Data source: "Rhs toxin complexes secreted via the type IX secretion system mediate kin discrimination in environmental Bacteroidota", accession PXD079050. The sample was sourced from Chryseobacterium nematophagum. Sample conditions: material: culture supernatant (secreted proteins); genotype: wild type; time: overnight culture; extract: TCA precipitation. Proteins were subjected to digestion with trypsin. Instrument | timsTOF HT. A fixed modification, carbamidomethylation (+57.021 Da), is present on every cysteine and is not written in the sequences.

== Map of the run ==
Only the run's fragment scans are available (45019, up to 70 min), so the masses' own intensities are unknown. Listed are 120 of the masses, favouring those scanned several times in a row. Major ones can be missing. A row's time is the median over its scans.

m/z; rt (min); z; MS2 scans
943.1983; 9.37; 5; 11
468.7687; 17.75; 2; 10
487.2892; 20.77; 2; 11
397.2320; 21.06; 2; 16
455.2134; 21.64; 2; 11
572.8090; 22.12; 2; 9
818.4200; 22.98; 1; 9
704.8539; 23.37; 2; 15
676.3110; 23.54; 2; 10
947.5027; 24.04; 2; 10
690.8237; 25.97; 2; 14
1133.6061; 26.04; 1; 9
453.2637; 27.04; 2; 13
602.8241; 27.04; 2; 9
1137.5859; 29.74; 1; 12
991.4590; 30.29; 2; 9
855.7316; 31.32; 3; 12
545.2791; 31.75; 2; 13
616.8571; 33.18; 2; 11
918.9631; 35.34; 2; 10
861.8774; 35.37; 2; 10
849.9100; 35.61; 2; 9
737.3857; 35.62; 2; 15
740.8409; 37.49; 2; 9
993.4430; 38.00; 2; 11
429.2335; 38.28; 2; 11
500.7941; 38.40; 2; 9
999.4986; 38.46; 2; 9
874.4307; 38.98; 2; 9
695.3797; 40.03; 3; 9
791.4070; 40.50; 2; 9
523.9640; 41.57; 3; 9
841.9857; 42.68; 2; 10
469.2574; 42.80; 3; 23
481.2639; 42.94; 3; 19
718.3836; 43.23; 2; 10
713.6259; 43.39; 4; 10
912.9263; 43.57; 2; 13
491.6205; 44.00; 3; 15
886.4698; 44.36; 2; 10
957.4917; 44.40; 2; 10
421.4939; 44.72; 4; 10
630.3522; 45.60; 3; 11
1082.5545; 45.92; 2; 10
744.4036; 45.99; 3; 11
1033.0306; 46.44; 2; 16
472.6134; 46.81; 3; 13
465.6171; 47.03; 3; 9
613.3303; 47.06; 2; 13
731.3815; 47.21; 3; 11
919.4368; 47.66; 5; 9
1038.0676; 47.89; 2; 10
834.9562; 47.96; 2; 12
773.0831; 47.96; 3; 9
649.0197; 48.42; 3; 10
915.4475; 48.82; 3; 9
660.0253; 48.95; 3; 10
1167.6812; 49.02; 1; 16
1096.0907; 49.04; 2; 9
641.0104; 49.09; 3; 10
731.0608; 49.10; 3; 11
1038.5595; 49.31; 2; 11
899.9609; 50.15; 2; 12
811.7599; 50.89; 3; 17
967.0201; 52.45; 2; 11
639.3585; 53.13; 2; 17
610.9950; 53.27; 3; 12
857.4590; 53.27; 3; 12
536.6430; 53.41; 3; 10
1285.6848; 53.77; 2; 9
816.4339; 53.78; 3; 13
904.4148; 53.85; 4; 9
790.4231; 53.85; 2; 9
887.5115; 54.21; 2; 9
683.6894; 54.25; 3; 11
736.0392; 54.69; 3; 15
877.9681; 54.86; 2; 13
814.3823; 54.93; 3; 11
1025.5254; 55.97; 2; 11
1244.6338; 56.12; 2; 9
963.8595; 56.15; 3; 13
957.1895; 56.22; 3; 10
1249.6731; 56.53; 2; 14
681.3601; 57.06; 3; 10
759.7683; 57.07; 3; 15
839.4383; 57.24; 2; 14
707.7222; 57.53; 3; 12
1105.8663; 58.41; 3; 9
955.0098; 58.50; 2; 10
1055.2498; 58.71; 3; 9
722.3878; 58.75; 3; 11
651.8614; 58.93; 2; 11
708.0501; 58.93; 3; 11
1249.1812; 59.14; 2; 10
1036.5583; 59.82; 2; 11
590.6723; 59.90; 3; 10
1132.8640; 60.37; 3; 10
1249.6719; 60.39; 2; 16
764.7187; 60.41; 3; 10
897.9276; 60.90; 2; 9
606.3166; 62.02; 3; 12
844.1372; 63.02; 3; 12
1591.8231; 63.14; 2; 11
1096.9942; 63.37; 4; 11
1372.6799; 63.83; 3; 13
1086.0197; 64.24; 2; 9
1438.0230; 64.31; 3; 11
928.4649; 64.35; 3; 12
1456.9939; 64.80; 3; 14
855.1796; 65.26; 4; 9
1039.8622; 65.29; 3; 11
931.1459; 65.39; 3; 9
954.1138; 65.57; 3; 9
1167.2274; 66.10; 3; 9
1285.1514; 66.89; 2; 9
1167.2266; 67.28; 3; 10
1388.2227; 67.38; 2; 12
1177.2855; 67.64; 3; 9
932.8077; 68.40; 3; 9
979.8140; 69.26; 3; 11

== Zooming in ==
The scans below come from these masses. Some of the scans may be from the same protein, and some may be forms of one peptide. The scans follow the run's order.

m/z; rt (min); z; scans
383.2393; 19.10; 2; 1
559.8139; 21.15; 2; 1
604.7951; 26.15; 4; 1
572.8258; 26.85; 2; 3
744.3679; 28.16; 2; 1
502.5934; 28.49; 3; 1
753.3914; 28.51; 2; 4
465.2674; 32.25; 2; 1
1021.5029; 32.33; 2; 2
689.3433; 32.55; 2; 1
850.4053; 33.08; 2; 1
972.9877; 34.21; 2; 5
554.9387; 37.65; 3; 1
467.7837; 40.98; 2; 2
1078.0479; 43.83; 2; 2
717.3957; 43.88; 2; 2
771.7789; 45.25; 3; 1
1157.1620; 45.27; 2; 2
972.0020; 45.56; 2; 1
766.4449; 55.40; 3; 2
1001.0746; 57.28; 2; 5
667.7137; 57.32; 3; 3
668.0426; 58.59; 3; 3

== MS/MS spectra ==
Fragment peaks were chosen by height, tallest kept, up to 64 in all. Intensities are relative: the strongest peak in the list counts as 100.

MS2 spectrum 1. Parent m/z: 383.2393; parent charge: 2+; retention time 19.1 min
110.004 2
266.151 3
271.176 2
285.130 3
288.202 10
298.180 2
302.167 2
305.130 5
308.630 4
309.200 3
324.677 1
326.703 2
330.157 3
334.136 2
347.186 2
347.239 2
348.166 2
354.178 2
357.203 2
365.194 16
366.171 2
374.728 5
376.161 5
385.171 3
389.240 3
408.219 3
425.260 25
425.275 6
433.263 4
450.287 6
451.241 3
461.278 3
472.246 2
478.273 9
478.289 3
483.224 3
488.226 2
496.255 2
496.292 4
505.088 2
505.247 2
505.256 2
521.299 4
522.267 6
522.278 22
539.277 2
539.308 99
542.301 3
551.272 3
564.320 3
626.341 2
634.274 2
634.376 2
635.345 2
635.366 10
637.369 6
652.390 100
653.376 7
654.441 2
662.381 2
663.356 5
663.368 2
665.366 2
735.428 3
Likeliest peptide: ILPTHGK
ID confidence: low
Matched peaks: precursor-NH3 2+ at 374.728; b(4) at 425.275; y(5)-NH3 at 522.267; y(6)-H2O at 634.376; y(6)-NH3 at 635.345; y(6) at 652.390

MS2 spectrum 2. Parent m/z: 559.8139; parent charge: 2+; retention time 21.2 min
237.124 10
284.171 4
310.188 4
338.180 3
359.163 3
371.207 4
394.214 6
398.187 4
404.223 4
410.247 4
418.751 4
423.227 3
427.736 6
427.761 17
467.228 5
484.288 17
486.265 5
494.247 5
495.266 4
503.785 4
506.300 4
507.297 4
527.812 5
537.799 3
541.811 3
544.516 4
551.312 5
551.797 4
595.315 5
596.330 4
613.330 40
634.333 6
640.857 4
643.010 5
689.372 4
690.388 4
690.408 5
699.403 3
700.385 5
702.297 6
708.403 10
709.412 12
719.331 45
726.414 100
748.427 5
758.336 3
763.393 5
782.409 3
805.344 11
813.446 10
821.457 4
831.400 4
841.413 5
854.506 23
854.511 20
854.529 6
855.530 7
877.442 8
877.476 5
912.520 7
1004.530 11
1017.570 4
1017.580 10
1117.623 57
Likeliest peptide: TYKIEISHK
ID confidence: high
Matched peaks: a(2) at 237.124; y(2) at 284.171; internal-ISH at 338.180; y(3) at 371.207; y(7)-H2O 2+ at 418.751; y(7) 2+ at 427.761; internal-EISH at 467.228; y(4) at 484.288; b(4) at 506.300; precursor-NH3 2+ at 551.312; y(5)-H2O at 595.315; y(5) at 613.330; y(6)-H2O at 708.403; y(6) at 726.414; b(6) at 748.427; y(7) at 854.511; y(8) at 1017.570

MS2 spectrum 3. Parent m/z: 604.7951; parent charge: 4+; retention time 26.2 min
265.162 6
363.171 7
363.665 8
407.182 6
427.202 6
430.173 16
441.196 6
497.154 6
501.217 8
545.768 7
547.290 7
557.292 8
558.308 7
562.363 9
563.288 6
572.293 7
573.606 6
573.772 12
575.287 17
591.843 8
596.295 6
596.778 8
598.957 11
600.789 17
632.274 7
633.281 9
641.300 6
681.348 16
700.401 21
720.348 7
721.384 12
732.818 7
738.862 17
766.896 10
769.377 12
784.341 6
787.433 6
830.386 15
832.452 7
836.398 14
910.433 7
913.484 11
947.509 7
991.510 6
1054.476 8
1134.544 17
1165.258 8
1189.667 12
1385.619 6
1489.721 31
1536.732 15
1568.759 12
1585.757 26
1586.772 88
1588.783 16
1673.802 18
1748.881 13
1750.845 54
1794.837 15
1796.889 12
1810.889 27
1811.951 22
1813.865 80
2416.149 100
Likeliest peptide: HYEANKSPETLQEIENDRSR
ID confidence: fairly high
Matched peaks: b(6)-H2O 2+ at 363.171; b(6)-NH3 2+ at 363.665; b(7)-NH3 2+ at 407.182; b(3) at 430.173; b(4) at 501.217; y(9) 2+ at 573.772; b(7) at 830.386; y(12) at 1489.721; y(13)-H2O at 1568.759; y(13) at 1586.772; y(14) at 1673.802; precursor at 2416.149

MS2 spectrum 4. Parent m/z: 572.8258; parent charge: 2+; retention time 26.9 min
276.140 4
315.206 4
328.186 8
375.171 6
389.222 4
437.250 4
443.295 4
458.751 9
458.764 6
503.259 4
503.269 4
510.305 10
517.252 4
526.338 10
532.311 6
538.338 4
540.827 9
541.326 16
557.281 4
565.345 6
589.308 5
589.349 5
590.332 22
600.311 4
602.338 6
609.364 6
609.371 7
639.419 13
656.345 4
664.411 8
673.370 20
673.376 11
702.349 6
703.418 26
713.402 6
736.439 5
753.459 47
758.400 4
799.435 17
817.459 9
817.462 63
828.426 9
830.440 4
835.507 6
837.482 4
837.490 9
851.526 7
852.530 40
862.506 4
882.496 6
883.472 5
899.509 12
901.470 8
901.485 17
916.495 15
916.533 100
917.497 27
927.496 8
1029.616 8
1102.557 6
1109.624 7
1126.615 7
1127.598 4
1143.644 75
Likeliest peptide: DIVNIM[Oxidation]KAPK
ID confidence: high
Matched peaks: y(3) at 315.206; b(3) at 328.186; internal-NIM[Oxidation] at 375.171; internal-IM[Oxidation]K at 389.222; y(4) at 443.295; y(8) 2+ at 458.764; y(5)-CH4SO at 526.338; precursor-CH4SO 2+ at 540.827; y(5) at 590.332; y(6)-CH4SO at 639.419; b(6) at 702.349; y(6) at 703.418; y(7)-CH4SO at 753.459; y(7) at 817.459; b(7) at 830.440; b(8)-CH4SO at 837.482; y(8)-CH4SO at 852.530; b(8)-H2O at 883.472; y(8)-NH3 at 899.509; b(8) at 901.485; y(8) at 916.533; y(9) at 1029.616

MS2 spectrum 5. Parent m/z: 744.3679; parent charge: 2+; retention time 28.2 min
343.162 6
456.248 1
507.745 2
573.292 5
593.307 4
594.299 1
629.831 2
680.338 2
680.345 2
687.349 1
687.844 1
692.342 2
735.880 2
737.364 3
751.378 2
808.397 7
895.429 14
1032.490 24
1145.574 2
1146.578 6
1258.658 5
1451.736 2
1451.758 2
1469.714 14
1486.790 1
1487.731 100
Likeliest peptide: NDIIHSAYSSAGPR
ID confidence: high
Matched peaks: b(3) at 343.162; b(4) at 456.248; y(10)-H2O 2+ at 507.745; y(11) 2+ at 573.292; b(5) at 593.307; y(12) 2+ at 629.831; b(6) at 680.338; y(13) 2+ at 687.349; y(7) at 737.364; b(7) at 751.378; y(8) at 808.397; y(9) at 895.429; y(10) at 1032.490; y(11) at 1145.574; y(12) at 1258.658; precursor at 1487.731

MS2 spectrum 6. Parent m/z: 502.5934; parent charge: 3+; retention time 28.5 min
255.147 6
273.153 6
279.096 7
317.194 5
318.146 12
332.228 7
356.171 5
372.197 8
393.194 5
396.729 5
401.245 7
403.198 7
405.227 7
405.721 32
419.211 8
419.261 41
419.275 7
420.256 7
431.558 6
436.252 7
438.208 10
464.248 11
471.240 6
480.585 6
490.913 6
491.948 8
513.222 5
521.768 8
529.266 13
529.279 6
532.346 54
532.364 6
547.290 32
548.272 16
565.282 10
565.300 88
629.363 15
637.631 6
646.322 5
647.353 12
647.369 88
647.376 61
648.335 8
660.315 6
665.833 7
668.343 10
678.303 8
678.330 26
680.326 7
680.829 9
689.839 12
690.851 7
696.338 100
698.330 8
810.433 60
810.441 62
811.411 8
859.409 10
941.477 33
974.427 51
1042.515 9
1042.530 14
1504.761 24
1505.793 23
Likeliest peptide: KSTFTMYDLSGKK
ID confidence: high
Matched peaks: internal-YD at 279.096; y(3) at 332.228; y(4)-H2O at 401.245; y(7) 2+ at 405.721; y(4) at 419.261; a(4) at 436.252; b(4) at 464.248; y(8) 2+ at 471.240; y(9) 2+ at 521.768; y(5) at 532.346; b(5)-H2O at 547.290; b(5)-NH3 at 548.272; b(5) at 565.300; y(6)-H2O at 629.363; y(6) at 647.369; a(6) at 668.343; b(6)-H2O at 678.330; b(12) 2+ at 680.326; y(12)-NH3 2+ at 680.829; b(6) at 696.338; y(7) at 810.433; b(7) at 859.409; y(8) at 941.477; b(8) at 974.427; y(9) at 1042.530

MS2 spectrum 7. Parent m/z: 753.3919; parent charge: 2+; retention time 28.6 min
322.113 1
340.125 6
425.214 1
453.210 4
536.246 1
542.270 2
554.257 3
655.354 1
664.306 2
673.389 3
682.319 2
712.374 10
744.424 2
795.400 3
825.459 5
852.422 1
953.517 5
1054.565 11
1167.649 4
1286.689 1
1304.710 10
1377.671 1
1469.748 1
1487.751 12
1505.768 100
Likeliest peptide: KSTFTMYDLSGKK
ID confidence: low
Matched peaks: y(12) at 1377.671; precursor at 1505.768

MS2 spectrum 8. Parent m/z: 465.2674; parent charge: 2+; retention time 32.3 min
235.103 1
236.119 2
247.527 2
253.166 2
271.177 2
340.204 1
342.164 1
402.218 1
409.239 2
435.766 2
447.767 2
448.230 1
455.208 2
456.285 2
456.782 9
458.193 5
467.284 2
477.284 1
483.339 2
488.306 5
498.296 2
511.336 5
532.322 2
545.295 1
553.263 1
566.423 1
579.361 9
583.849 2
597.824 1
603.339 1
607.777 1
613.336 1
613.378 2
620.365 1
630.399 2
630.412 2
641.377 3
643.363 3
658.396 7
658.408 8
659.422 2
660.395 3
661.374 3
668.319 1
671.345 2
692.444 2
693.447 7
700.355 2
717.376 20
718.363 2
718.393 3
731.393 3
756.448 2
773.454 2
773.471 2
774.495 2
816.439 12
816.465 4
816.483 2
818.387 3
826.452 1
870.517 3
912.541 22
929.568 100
Likeliest peptide: LVNDLDLK
ID confidence: medium
Matched peaks: y(4) at 488.306; y(5) at 603.339; y(6)-NH3 at 700.355; y(6) at 717.376; y(7) at 816.439

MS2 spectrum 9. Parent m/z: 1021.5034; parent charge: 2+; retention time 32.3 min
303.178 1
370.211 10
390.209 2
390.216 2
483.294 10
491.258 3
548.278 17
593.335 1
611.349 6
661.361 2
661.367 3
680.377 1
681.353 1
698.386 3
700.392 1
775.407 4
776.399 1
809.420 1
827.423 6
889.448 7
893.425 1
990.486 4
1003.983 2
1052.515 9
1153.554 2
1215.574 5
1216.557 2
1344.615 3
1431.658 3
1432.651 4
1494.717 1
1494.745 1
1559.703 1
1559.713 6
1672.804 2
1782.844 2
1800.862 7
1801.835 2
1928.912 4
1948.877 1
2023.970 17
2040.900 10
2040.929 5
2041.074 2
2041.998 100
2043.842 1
Likeliest peptide: IQQIQSEYYNNLGTSQR
ID confidence: high
Matched peaks: y(2) at 303.178; b(3) at 370.211; y(3) at 390.209; b(4) at 483.294; y(4) at 491.258; y(5) at 548.278; b(5)-H2O at 593.335; b(5) at 611.349; y(6) at 661.361; b(6)-H2O at 680.377; b(6)-NH3 at 681.353; b(6) at 698.386; y(7) at 775.407; b(7)-H2O at 809.420; b(7) at 827.423; y(8) at 889.448; b(8) at 990.486; y(9) at 1052.515; b(9) at 1153.554; y(10) at 1215.574; y(11) at 1344.615; y(12) at 1431.658; y(12) M+1 at 1432.651; b(12) at 1494.717; y(13) at 1559.713; y(14) at 1672.804; y(15)-H2O at 1782.844; y(15) at 1800.862; y(16) at 1928.912; precursor at 2041.998

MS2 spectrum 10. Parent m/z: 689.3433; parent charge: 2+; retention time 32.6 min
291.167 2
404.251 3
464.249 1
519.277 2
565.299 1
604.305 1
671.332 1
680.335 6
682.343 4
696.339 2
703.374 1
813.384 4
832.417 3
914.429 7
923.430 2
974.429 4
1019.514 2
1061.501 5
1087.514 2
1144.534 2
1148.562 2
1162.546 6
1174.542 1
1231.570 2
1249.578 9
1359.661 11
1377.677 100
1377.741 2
Relative to scan 6, the neutral mass is about 128.09 Da lighter. Shared peaks include scan 6's b(4), b(5), b(6) and b(8). Moved by the same mass: that scan's y(4) to 291.167 (y(3) here), y(5) to 404.251 (y(4) here), y(6) to 519.277 (y(5) here), y(7) to 682.343 (y(6) here), y(8) to 813.384 (y(7) here).
Likeliest peptide: KSTFTMYDLSGK
ID confidence: high
Matched peaks: y(3) at 291.167; y(4) at 404.251; b(4) at 464.249; y(5) at 519.277; b(5) at 565.299; precursor-H2O 2+ at 680.335; y(6) at 682.343; b(6) at 696.339; y(7) at 813.384; y(8) at 914.429; b(8) at 974.429; y(9) at 1061.501; b(9) at 1087.514; y(10)-H2O at 1144.534; y(10) at 1162.546; b(10) at 1174.542; b(11) at 1231.570; y(11) at 1249.578; precursor at 1377.677

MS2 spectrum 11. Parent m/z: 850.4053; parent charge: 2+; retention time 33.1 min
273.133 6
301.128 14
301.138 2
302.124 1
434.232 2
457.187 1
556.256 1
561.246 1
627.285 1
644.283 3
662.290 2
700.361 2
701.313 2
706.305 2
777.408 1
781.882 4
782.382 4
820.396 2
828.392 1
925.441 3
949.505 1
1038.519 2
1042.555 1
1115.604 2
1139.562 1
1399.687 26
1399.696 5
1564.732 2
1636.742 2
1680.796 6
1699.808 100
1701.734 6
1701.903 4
Likeliest peptide: HYPYTITFQDGTTR
ID confidence: fairly high
Matched peaks: a(2) at 273.133; b(2) at 301.128; y(4) at 434.232; b(4) at 561.246; b(5)-H2O at 644.283; b(5) at 662.290; y(13) 2+ at 781.882; y(13) 2+ M+1 at 782.382; y(8) at 925.441; y(9) at 1038.519; y(10) at 1139.562; y(12) at 1399.687; precursor at 1699.808

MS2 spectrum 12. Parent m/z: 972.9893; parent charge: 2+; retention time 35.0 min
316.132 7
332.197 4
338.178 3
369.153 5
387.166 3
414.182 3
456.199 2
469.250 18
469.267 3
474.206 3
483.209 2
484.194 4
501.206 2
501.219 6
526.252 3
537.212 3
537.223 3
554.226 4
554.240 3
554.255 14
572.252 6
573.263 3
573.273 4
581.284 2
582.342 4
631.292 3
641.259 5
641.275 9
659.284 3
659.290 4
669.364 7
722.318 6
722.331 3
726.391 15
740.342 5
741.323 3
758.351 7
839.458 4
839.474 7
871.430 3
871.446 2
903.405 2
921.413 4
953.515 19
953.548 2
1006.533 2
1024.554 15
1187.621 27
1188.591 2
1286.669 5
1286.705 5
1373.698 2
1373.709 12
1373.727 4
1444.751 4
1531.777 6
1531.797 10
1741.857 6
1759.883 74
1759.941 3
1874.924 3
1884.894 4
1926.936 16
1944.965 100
Likeliest peptide: ANPMSASVYANLGSIHGQK
ID confidence: high
Matched peaks: internal-PMS at 316.132; y(3) at 332.197; b(4) at 414.182; y(4) at 469.250; internal-PMSAS at 474.206; b(5)-H2O at 483.209; b(5)-NH3 at 484.194; b(5) at 501.219; b(6)-H2O at 554.240; b(6) at 572.252; internal-PMSASV at 573.273; y(5) at 582.342; a(7) at 631.292; b(7)-H2O at 641.275; b(7) at 659.284; y(6) at 669.364; y(7) at 726.391; b(8)-H2O at 740.342; b(8)-NH3 at 741.323; b(8) at 758.351; y(8) at 839.474; y(17)-H2O 2+ at 871.430; b(9)-H2O at 903.405; b(9) at 921.413; y(9) at 953.515; y(10)-H2O at 1006.533; y(10) at 1024.554; y(11) at 1187.621; y(12) at 1286.669; y(13) at 1373.709; y(14) at 1444.751; y(15) at 1531.777; y(17)-H2O at 1741.857; y(17) at 1759.883; precursor at 1944.965

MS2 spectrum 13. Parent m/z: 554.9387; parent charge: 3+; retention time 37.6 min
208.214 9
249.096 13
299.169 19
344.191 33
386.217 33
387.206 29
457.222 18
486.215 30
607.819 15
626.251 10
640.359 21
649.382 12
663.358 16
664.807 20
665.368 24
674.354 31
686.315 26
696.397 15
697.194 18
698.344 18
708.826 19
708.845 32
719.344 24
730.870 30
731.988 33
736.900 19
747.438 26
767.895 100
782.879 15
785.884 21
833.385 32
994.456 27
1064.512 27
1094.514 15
Likeliest peptide: VFAEHVFFDNAPNR
ID confidence: fairly high
Matched peaks: y(3) at 386.217; y(11)-NH3 2+ at 664.807; y(6) at 686.315; y(12) 2+ at 708.845; y(7) at 833.385

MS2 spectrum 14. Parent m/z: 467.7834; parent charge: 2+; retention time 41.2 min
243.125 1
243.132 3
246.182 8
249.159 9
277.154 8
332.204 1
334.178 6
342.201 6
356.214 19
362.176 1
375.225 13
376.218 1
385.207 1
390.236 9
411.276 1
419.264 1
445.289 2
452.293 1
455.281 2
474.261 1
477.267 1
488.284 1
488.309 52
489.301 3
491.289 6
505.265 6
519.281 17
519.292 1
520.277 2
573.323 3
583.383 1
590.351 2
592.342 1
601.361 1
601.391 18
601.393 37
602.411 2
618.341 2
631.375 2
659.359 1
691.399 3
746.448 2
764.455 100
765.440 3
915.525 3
Likeliest peptide: GIYIIEVK
ID confidence: high
Matched peaks: internal-IE at 243.132; y(2) at 246.182; internal-IY-CO at 249.159; internal-IY at 277.154; b(3) at 334.178; internal-IEV at 342.201; y(3) at 375.225; internal-IYI at 390.236; y(4) at 488.309; internal-YIIE at 519.281; y(5)-H2O at 583.383; y(5) at 601.393; y(6)-H2O at 746.448; y(6) at 764.455

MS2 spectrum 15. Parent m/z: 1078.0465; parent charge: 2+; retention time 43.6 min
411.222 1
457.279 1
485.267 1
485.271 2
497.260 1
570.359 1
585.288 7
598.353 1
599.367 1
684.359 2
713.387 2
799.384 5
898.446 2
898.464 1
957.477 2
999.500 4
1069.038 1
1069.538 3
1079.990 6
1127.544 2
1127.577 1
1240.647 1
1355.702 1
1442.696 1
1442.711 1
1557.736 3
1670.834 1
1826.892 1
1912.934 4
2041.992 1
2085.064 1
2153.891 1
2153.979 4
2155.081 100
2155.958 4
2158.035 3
Likeliest peptide: LQSGVIN[Deamidated]SDLQTVDVSSYTK
ID confidence: high
Matched peaks: y(3) at 411.222; a(5) at 457.279; b(5) at 485.271; a(6) at 570.359; y(5) at 585.288; b(6) at 598.353; y(6) at 684.359; b(7) at 713.387; y(7) at 799.384; y(8) at 898.446; y(18) 2+ at 957.477; y(9) at 999.500; precursor-H2O 2+ at 1069.038; precursor-NH3 2+ at 1069.538; y(10) at 1127.544; y(11) at 1240.647; y(13) at 1442.696; y(14) at 1557.736; y(15) at 1670.834; y(17) at 1826.892; y(19) at 2041.992; precursor at 2155.081

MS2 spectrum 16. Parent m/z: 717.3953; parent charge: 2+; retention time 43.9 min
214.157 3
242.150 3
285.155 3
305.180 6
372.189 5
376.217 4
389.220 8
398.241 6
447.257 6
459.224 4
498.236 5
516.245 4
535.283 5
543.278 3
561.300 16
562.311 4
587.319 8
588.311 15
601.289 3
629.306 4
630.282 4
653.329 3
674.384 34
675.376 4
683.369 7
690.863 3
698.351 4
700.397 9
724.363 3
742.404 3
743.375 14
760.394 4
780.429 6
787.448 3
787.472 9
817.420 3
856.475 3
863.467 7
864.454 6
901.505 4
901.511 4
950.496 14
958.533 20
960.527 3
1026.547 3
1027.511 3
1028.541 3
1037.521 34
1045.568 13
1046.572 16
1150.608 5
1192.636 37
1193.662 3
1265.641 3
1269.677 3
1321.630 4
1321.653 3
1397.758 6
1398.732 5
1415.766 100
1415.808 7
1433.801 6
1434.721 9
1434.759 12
Likeliest peptide: QLFSGNILNAASAK
ID confidence: high
Matched peaks: a(2) at 214.157; b(2) at 242.150; internal-GNI at 285.155; y(3) at 305.180; b(3)-NH3 at 372.189; y(4) at 376.217; b(3) at 389.220; internal-GNIL at 398.241; y(5) at 447.257; b(4)-NH3 at 459.224; b(5)-NH3 at 516.245; y(6) at 561.300; y(12)-NH3 2+ at 588.311; b(6)-H2O at 629.306; b(6)-NH3 at 630.282; y(7) at 674.384; b(7)-NH3 at 743.375; b(7) at 760.394; y(8) at 787.472; y(9) at 901.511; y(10) at 958.533; y(11)-NH3 at 1028.541; y(11) at 1045.568; y(11) M+1 at 1046.572; y(12) at 1192.636

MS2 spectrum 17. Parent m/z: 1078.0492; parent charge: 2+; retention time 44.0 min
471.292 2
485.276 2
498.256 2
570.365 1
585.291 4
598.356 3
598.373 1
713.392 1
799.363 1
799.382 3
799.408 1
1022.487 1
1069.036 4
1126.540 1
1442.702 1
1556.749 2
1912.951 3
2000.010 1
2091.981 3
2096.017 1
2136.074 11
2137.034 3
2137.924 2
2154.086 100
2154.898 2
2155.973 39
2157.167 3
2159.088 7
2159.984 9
Likeliest peptide: LQSGVINSDLQTVDVSSYTK isolated at M+1
ID confidence: fairly high
Matched peaks: b(5) at 485.276; y(4) at 498.256; a(6) at 570.365; y(5) at 585.291; b(6) at 598.356; y(7) at 799.382; precursor-NH3 2+ at 1069.036; y(13) at 1442.702; y(14) at 1556.749; y(18) at 1912.951; precursor at 2154.086

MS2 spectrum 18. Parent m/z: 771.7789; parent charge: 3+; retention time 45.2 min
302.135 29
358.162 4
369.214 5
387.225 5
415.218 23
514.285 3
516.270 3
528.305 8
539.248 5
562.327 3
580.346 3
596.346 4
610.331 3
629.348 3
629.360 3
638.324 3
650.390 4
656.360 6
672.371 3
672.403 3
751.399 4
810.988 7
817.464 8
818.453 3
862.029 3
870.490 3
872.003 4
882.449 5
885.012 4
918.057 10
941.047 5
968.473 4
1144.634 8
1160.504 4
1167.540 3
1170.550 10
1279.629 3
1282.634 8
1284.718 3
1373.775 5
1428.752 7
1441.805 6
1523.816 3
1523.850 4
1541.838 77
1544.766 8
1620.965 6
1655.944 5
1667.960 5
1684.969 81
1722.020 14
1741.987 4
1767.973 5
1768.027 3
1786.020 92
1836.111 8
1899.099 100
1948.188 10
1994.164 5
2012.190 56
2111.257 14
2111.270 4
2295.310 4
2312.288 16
Likeliest peptide: SDVIITPTITKDIVNIM[Oxidation]KAPK
ID confidence: fairly high
Matched peaks: b(3) at 302.135; a(4) at 387.225; b(4) at 415.218; b(5) at 528.305; b(6) at 629.348; internal-PTITKD at 656.360; y(7) at 817.464; y(17)-H2O 2+ at 941.047; y(10) at 1144.634; b(12) at 1284.718; y(12) at 1373.775; y(15)-CH4SO at 1620.965; y(15)-NH3 at 1667.960; y(15) at 1684.969; y(16)-CH4SO at 1722.020; y(16)-H2O at 1768.027; y(16) at 1786.020; y(17) at 1899.099; y(18)-CH4SO at 1948.188; y(18)-H2O at 1994.164; y(18) at 2012.190; y(19) at 2111.257

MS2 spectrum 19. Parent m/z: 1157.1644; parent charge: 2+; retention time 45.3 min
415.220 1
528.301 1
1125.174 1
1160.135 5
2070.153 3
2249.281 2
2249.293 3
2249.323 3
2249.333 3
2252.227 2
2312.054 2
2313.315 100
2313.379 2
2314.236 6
Likeliest peptide: SDVIITPTITKDIVNIM[Oxidation]KAPK
ID confidence: low
Matched peaks: b(4) at 415.220; b(5) at 528.301; b(19) at 2070.153; precursor at 2313.315

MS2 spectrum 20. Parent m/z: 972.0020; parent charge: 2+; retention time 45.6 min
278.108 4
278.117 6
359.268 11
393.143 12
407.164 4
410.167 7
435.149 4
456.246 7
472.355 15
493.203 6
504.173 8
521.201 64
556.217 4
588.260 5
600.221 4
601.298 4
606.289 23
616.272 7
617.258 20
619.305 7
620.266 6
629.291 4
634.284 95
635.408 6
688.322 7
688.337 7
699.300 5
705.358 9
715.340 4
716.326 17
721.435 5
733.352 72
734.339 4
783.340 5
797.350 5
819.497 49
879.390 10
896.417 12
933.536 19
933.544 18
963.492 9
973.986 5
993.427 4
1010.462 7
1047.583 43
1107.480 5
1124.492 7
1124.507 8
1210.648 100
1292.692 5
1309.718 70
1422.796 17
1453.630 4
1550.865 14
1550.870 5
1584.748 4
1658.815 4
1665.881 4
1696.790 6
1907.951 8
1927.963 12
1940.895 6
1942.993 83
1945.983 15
Likeliest peptide: NYDQIVYNNPSYIIVK
ID confidence: high
Matched peaks: b(2) at 278.117; y(3) at 359.268; b(3) at 393.143; internal-DQIV at 456.246; y(4) at 472.355; a(4) at 493.203; b(4)-NH3 at 504.173; b(4) at 521.201; a(5) at 606.289; b(5)-H2O at 616.272; b(5)-NH3 at 617.258; b(5) at 634.284; y(5) at 635.408; a(6) at 705.358; b(6)-H2O at 715.340; b(6)-NH3 at 716.326; b(6) at 733.352; y(7) at 819.497; b(7)-NH3 at 879.390; b(7) at 896.417; y(8) at 933.544; precursor-NH3 2+ at 963.492; b(8)-NH3 at 993.427; b(8) at 1010.462; y(9) at 1047.583; b(9)-NH3 at 1107.480; b(9) at 1124.507; y(10) at 1210.648; y(11)-NH3 at 1292.692; y(11) at 1309.718; y(12) at 1422.796; b(12)-H2O at 1453.630; y(13) at 1550.865; b(13) at 1584.748; y(14) at 1665.881; precursor at 1942.993

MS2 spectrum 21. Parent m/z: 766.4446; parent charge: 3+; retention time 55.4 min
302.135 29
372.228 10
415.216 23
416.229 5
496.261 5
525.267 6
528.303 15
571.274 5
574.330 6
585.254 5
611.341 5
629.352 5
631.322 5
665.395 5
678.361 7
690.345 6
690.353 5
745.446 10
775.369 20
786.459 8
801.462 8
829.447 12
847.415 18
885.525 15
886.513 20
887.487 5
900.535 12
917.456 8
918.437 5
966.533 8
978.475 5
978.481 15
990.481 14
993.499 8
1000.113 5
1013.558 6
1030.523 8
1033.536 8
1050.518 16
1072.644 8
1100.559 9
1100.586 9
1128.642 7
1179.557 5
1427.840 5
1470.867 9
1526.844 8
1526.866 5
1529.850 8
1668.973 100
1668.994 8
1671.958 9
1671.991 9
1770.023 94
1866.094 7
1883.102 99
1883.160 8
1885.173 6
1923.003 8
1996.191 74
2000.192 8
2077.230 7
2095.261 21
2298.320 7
Relative to scan 18, the neutral mass is about 16.00 Da lighter. Recurring here: scan 18's b(3), b(4), b(5) and b(6). Moved by the same mass: scan 18's y(7) to 801.462, y(10) to 1128.642, y(15) to 1668.973, y(16) to 1770.023, y(17) to 1883.102.
Likeliest peptide: SDVIITPTITKDIVNIMKAPK
ID confidence: high
Matched peaks: b(3) at 302.135; b(4) at 415.216; b(5) at 528.303; y(5) at 574.330; b(6)-H2O at 611.341; b(6) at 629.352; y(14) 2+ at 786.459; y(7) at 801.462; y(16) 2+ at 885.525; y(8) at 900.535; y(10) at 1128.642; y(13) at 1470.867; y(15) at 1668.973; y(16) at 1770.023; y(17)-NH3 at 1866.094; y(17) at 1883.102; y(18) at 1996.191; y(19)-H2O at 2077.230; y(19) at 2095.261

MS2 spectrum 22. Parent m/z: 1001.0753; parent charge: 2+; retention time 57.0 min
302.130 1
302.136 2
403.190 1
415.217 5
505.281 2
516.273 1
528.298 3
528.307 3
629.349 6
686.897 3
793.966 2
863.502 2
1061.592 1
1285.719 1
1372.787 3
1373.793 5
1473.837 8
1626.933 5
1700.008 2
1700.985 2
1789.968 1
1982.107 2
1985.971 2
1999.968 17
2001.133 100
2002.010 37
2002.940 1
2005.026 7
Compared with scan 21, this peptide measures about 296.18 Da lighter. The peaks in common include that scan's b(3), b(4), b(5) and b(6). Moved by the same mass: scan 21's y(7) to 505.281 (y(4) here), y(15) to 1372.787 (y(12) here), y(16) to 1473.837 (y(13) here), y(18) to 1700.008 (y(15) here).
Likeliest peptide: SDVIITPTITKDIVNIMK
ID confidence: fairly high
Matched peaks: b(3) at 302.136; b(4) at 415.217; y(4) at 505.281; b(5) at 528.307; b(6) at 629.349; y(12) 2+ at 686.897; y(14) 2+ at 793.966; y(9) at 1061.592; y(12) at 1372.787; y(13) at 1473.837; y(15) at 1700.008; precursor at 2001.133

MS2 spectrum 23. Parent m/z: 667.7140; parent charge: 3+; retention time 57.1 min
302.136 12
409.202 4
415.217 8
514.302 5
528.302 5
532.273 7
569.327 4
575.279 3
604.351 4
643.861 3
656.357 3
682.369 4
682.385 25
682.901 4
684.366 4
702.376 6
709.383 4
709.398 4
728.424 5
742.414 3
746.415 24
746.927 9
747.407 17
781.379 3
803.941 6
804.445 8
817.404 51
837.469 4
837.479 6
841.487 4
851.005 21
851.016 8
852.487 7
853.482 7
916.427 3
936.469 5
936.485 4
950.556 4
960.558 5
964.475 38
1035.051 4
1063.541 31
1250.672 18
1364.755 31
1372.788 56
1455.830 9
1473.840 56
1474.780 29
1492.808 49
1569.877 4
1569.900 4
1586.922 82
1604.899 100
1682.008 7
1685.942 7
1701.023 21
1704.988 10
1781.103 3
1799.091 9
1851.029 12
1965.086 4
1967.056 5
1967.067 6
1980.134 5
The same neutral mass as scan 22, in a different charge state and at about the same time. Shared peaks include scan 22's b(3), b(4), b(5), y(12) and y(13).
Likeliest peptide: SDVIITPTITKDIVNIMK
ID confidence: fairly high
Matched peaks: b(3) at 302.136; b(4) at 415.217; b(5) at 528.302; y(5) at 604.351; y(13)-H2O 2+ at 728.424; b(16)-H2O 2+ at 853.482; y(8) at 960.558; y(12) at 1372.788; y(13)-H2O at 1455.830; y(13) at 1473.840; y(14)-NH3 at 1569.900; y(14) at 1586.922; y(15)-H2O at 1682.008; y(16) at 1799.091
Probable co-eluting peptide: KAVNTSTDFVIQLDNAIKNSYVVK, charge 4, m/z 667.61; its peaks: b(5) at 514.302; b(7) at 702.376; b(8) at 817.404; b(9) at 964.475; b(10) at 1063.541; y(11) at 1250.672; y(14) at 1604.899

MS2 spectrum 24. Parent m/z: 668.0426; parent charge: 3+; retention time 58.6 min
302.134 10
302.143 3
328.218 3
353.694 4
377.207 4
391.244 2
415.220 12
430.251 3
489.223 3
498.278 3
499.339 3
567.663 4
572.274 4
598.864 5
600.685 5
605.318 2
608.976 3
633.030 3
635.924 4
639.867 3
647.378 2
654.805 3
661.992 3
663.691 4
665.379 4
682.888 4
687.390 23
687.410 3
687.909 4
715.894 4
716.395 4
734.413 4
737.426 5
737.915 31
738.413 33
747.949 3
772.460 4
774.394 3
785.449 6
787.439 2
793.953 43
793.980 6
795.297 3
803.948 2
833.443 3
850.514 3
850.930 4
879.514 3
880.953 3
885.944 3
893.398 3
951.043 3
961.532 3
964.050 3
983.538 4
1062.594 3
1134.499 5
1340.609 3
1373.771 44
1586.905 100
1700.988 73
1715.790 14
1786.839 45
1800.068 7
Relative to scan 22, this peptide measures about 0.97 Da heavier. Shared peaks include that scan's b(3) and b(4). Moved by the same mass, divided by the ion's charge: scan 22's y(12) to 1373.771, y(12) 2+ to 687.390, y(15) to 1700.988.
Likeliest peptide: SDVIITPTITKDIVN[Deamidated]IMK
ID confidence: medium
Matched peaks: b(3) at 302.134; y(3) at 391.244; b(4) at 415.220; y(12) 2+ at 687.390; y(13) 2+ at 737.915; y(13) 2+ M+1 at 738.413; y(14)-H2O 2+ at 785.449; y(7) at 833.443; y(8) at 961.532; y(9) at 1062.594; y(12) at 1373.771; y(15) at 1700.988; y(16) at 1800.068

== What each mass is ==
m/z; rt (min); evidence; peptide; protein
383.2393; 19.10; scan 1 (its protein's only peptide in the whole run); ILPTHGK (only a guess); kdpC, if the peptide is right (rests on one peptide)
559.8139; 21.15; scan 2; TYKIEISHK; T9SS C-terminal target domain-containing protein (A0A3M7L785)
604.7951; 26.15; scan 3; HYEANKSPETLQEIENDRSR; T9SS C-terminal target domain-containing protein (A0A3M7L785)
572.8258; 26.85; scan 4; DIVNIM[Oxidation]KAPK; T9SS C-terminal target domain-containing protein (A0A3M7L785)
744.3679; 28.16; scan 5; NDIIHSAYSSAGPR; T9SS C-terminal target domain-containing protein (A0A3M7L785)
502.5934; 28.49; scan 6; KSTFTMYDLSGKK; T9SS C-terminal target domain-containing protein (A0A3M7L785)
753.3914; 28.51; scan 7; KSTFTMYDLSGKK (uncertain); T9SS C-terminal target domain-containing protein (A0A3M7L785), if the peptide is right
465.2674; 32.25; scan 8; LVNDLDLK (uncertain); T9SS C-terminal target domain-containing protein (A0A3M7L785), if the peptide is right
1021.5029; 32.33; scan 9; IQQIQSEYYNNLGTSQR; Tetratricopeptide repeat protein (A0A3M7LE93)
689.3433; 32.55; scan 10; KSTFTMYDLSGK; T9SS C-terminal target domain-containing protein (A0A3M7L785)
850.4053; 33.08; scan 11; HYPYTITFQDGTTR; T9SS C-terminal target domain-containing protein (A0A3M7L785)
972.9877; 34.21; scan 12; ANPMSASVYANLGSIHGQK; Tetratricopeptide repeat protein (A0A3M7LE93)
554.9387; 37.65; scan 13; VFAEHVFFDNAPNR; T9SS C-terminal target domain-containing protein (A0A3M7L785)
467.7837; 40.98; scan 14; GIYIIEVK; T9SS C-terminal target domain-containing protein (A0A3M7L785)
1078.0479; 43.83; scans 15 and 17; LQSGVIN[Deamidated]SDLQTVDVSSYTK; T9SS C-terminal target domain-containing protein (A0A3M7L785)
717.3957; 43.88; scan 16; QLFSGNILNAASAK; T9SS C-terminal target domain-containing protein (A0A3M7L785)
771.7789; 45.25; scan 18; SDVIITPTITKDIVNIM[Oxidation]KAPK; T9SS C-terminal target domain-containing protein (A0A3M7L785)
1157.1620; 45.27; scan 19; SDVIITPTITKDIVNIM[Oxidation]KAPK (uncertain); T9SS C-terminal target domain-containing protein (A0A3M7L785), if the peptide is right
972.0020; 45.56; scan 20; NYDQIVYNNPSYIIVK; T9SS C-terminal target domain-containing protein (A0A3M7L785)
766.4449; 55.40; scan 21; SDVIITPTITKDIVNIMKAPK; T9SS C-terminal target domain-containing protein (A0A3M7L785)
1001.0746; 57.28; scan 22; SDVIITPTITKDIVNIMK; T9SS C-terminal target domain-containing protein (A0A3M7L785)
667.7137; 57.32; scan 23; SDVIITPTITKDIVNIMK; T9SS C-terminal target domain-containing protein (A0A3M7L785)
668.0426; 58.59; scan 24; SDVIITPTITKDIVN[Deamidated]IMK (uncertain); T9SS C-terminal target domain-containing protein (A0A3M7L785), if the peptide is right

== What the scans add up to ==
- Scans 2, 3, 4, 5, 6, 10, 11, 13, 14, 15, 16, 17, 18, 20, 21, 22 and 23: 14 peptides of T9SS C-terminal target domain-containing protein (D1632_13500, A0A3M7L785). These scans cover residues 46-65, 127-140, 166-179, 269-284, 360-373, 430-443, 592-600 and 635-696 of its 709 residues. Scans 7, 8, 19 and 24 may belong here too.
- Scans 9 and 12: 2 peptides of Tetratricopeptide repeat protein (D1632_09375, A0A3M7LE93). These scans cover residues 50-66 and 84-102 of its 272 residues.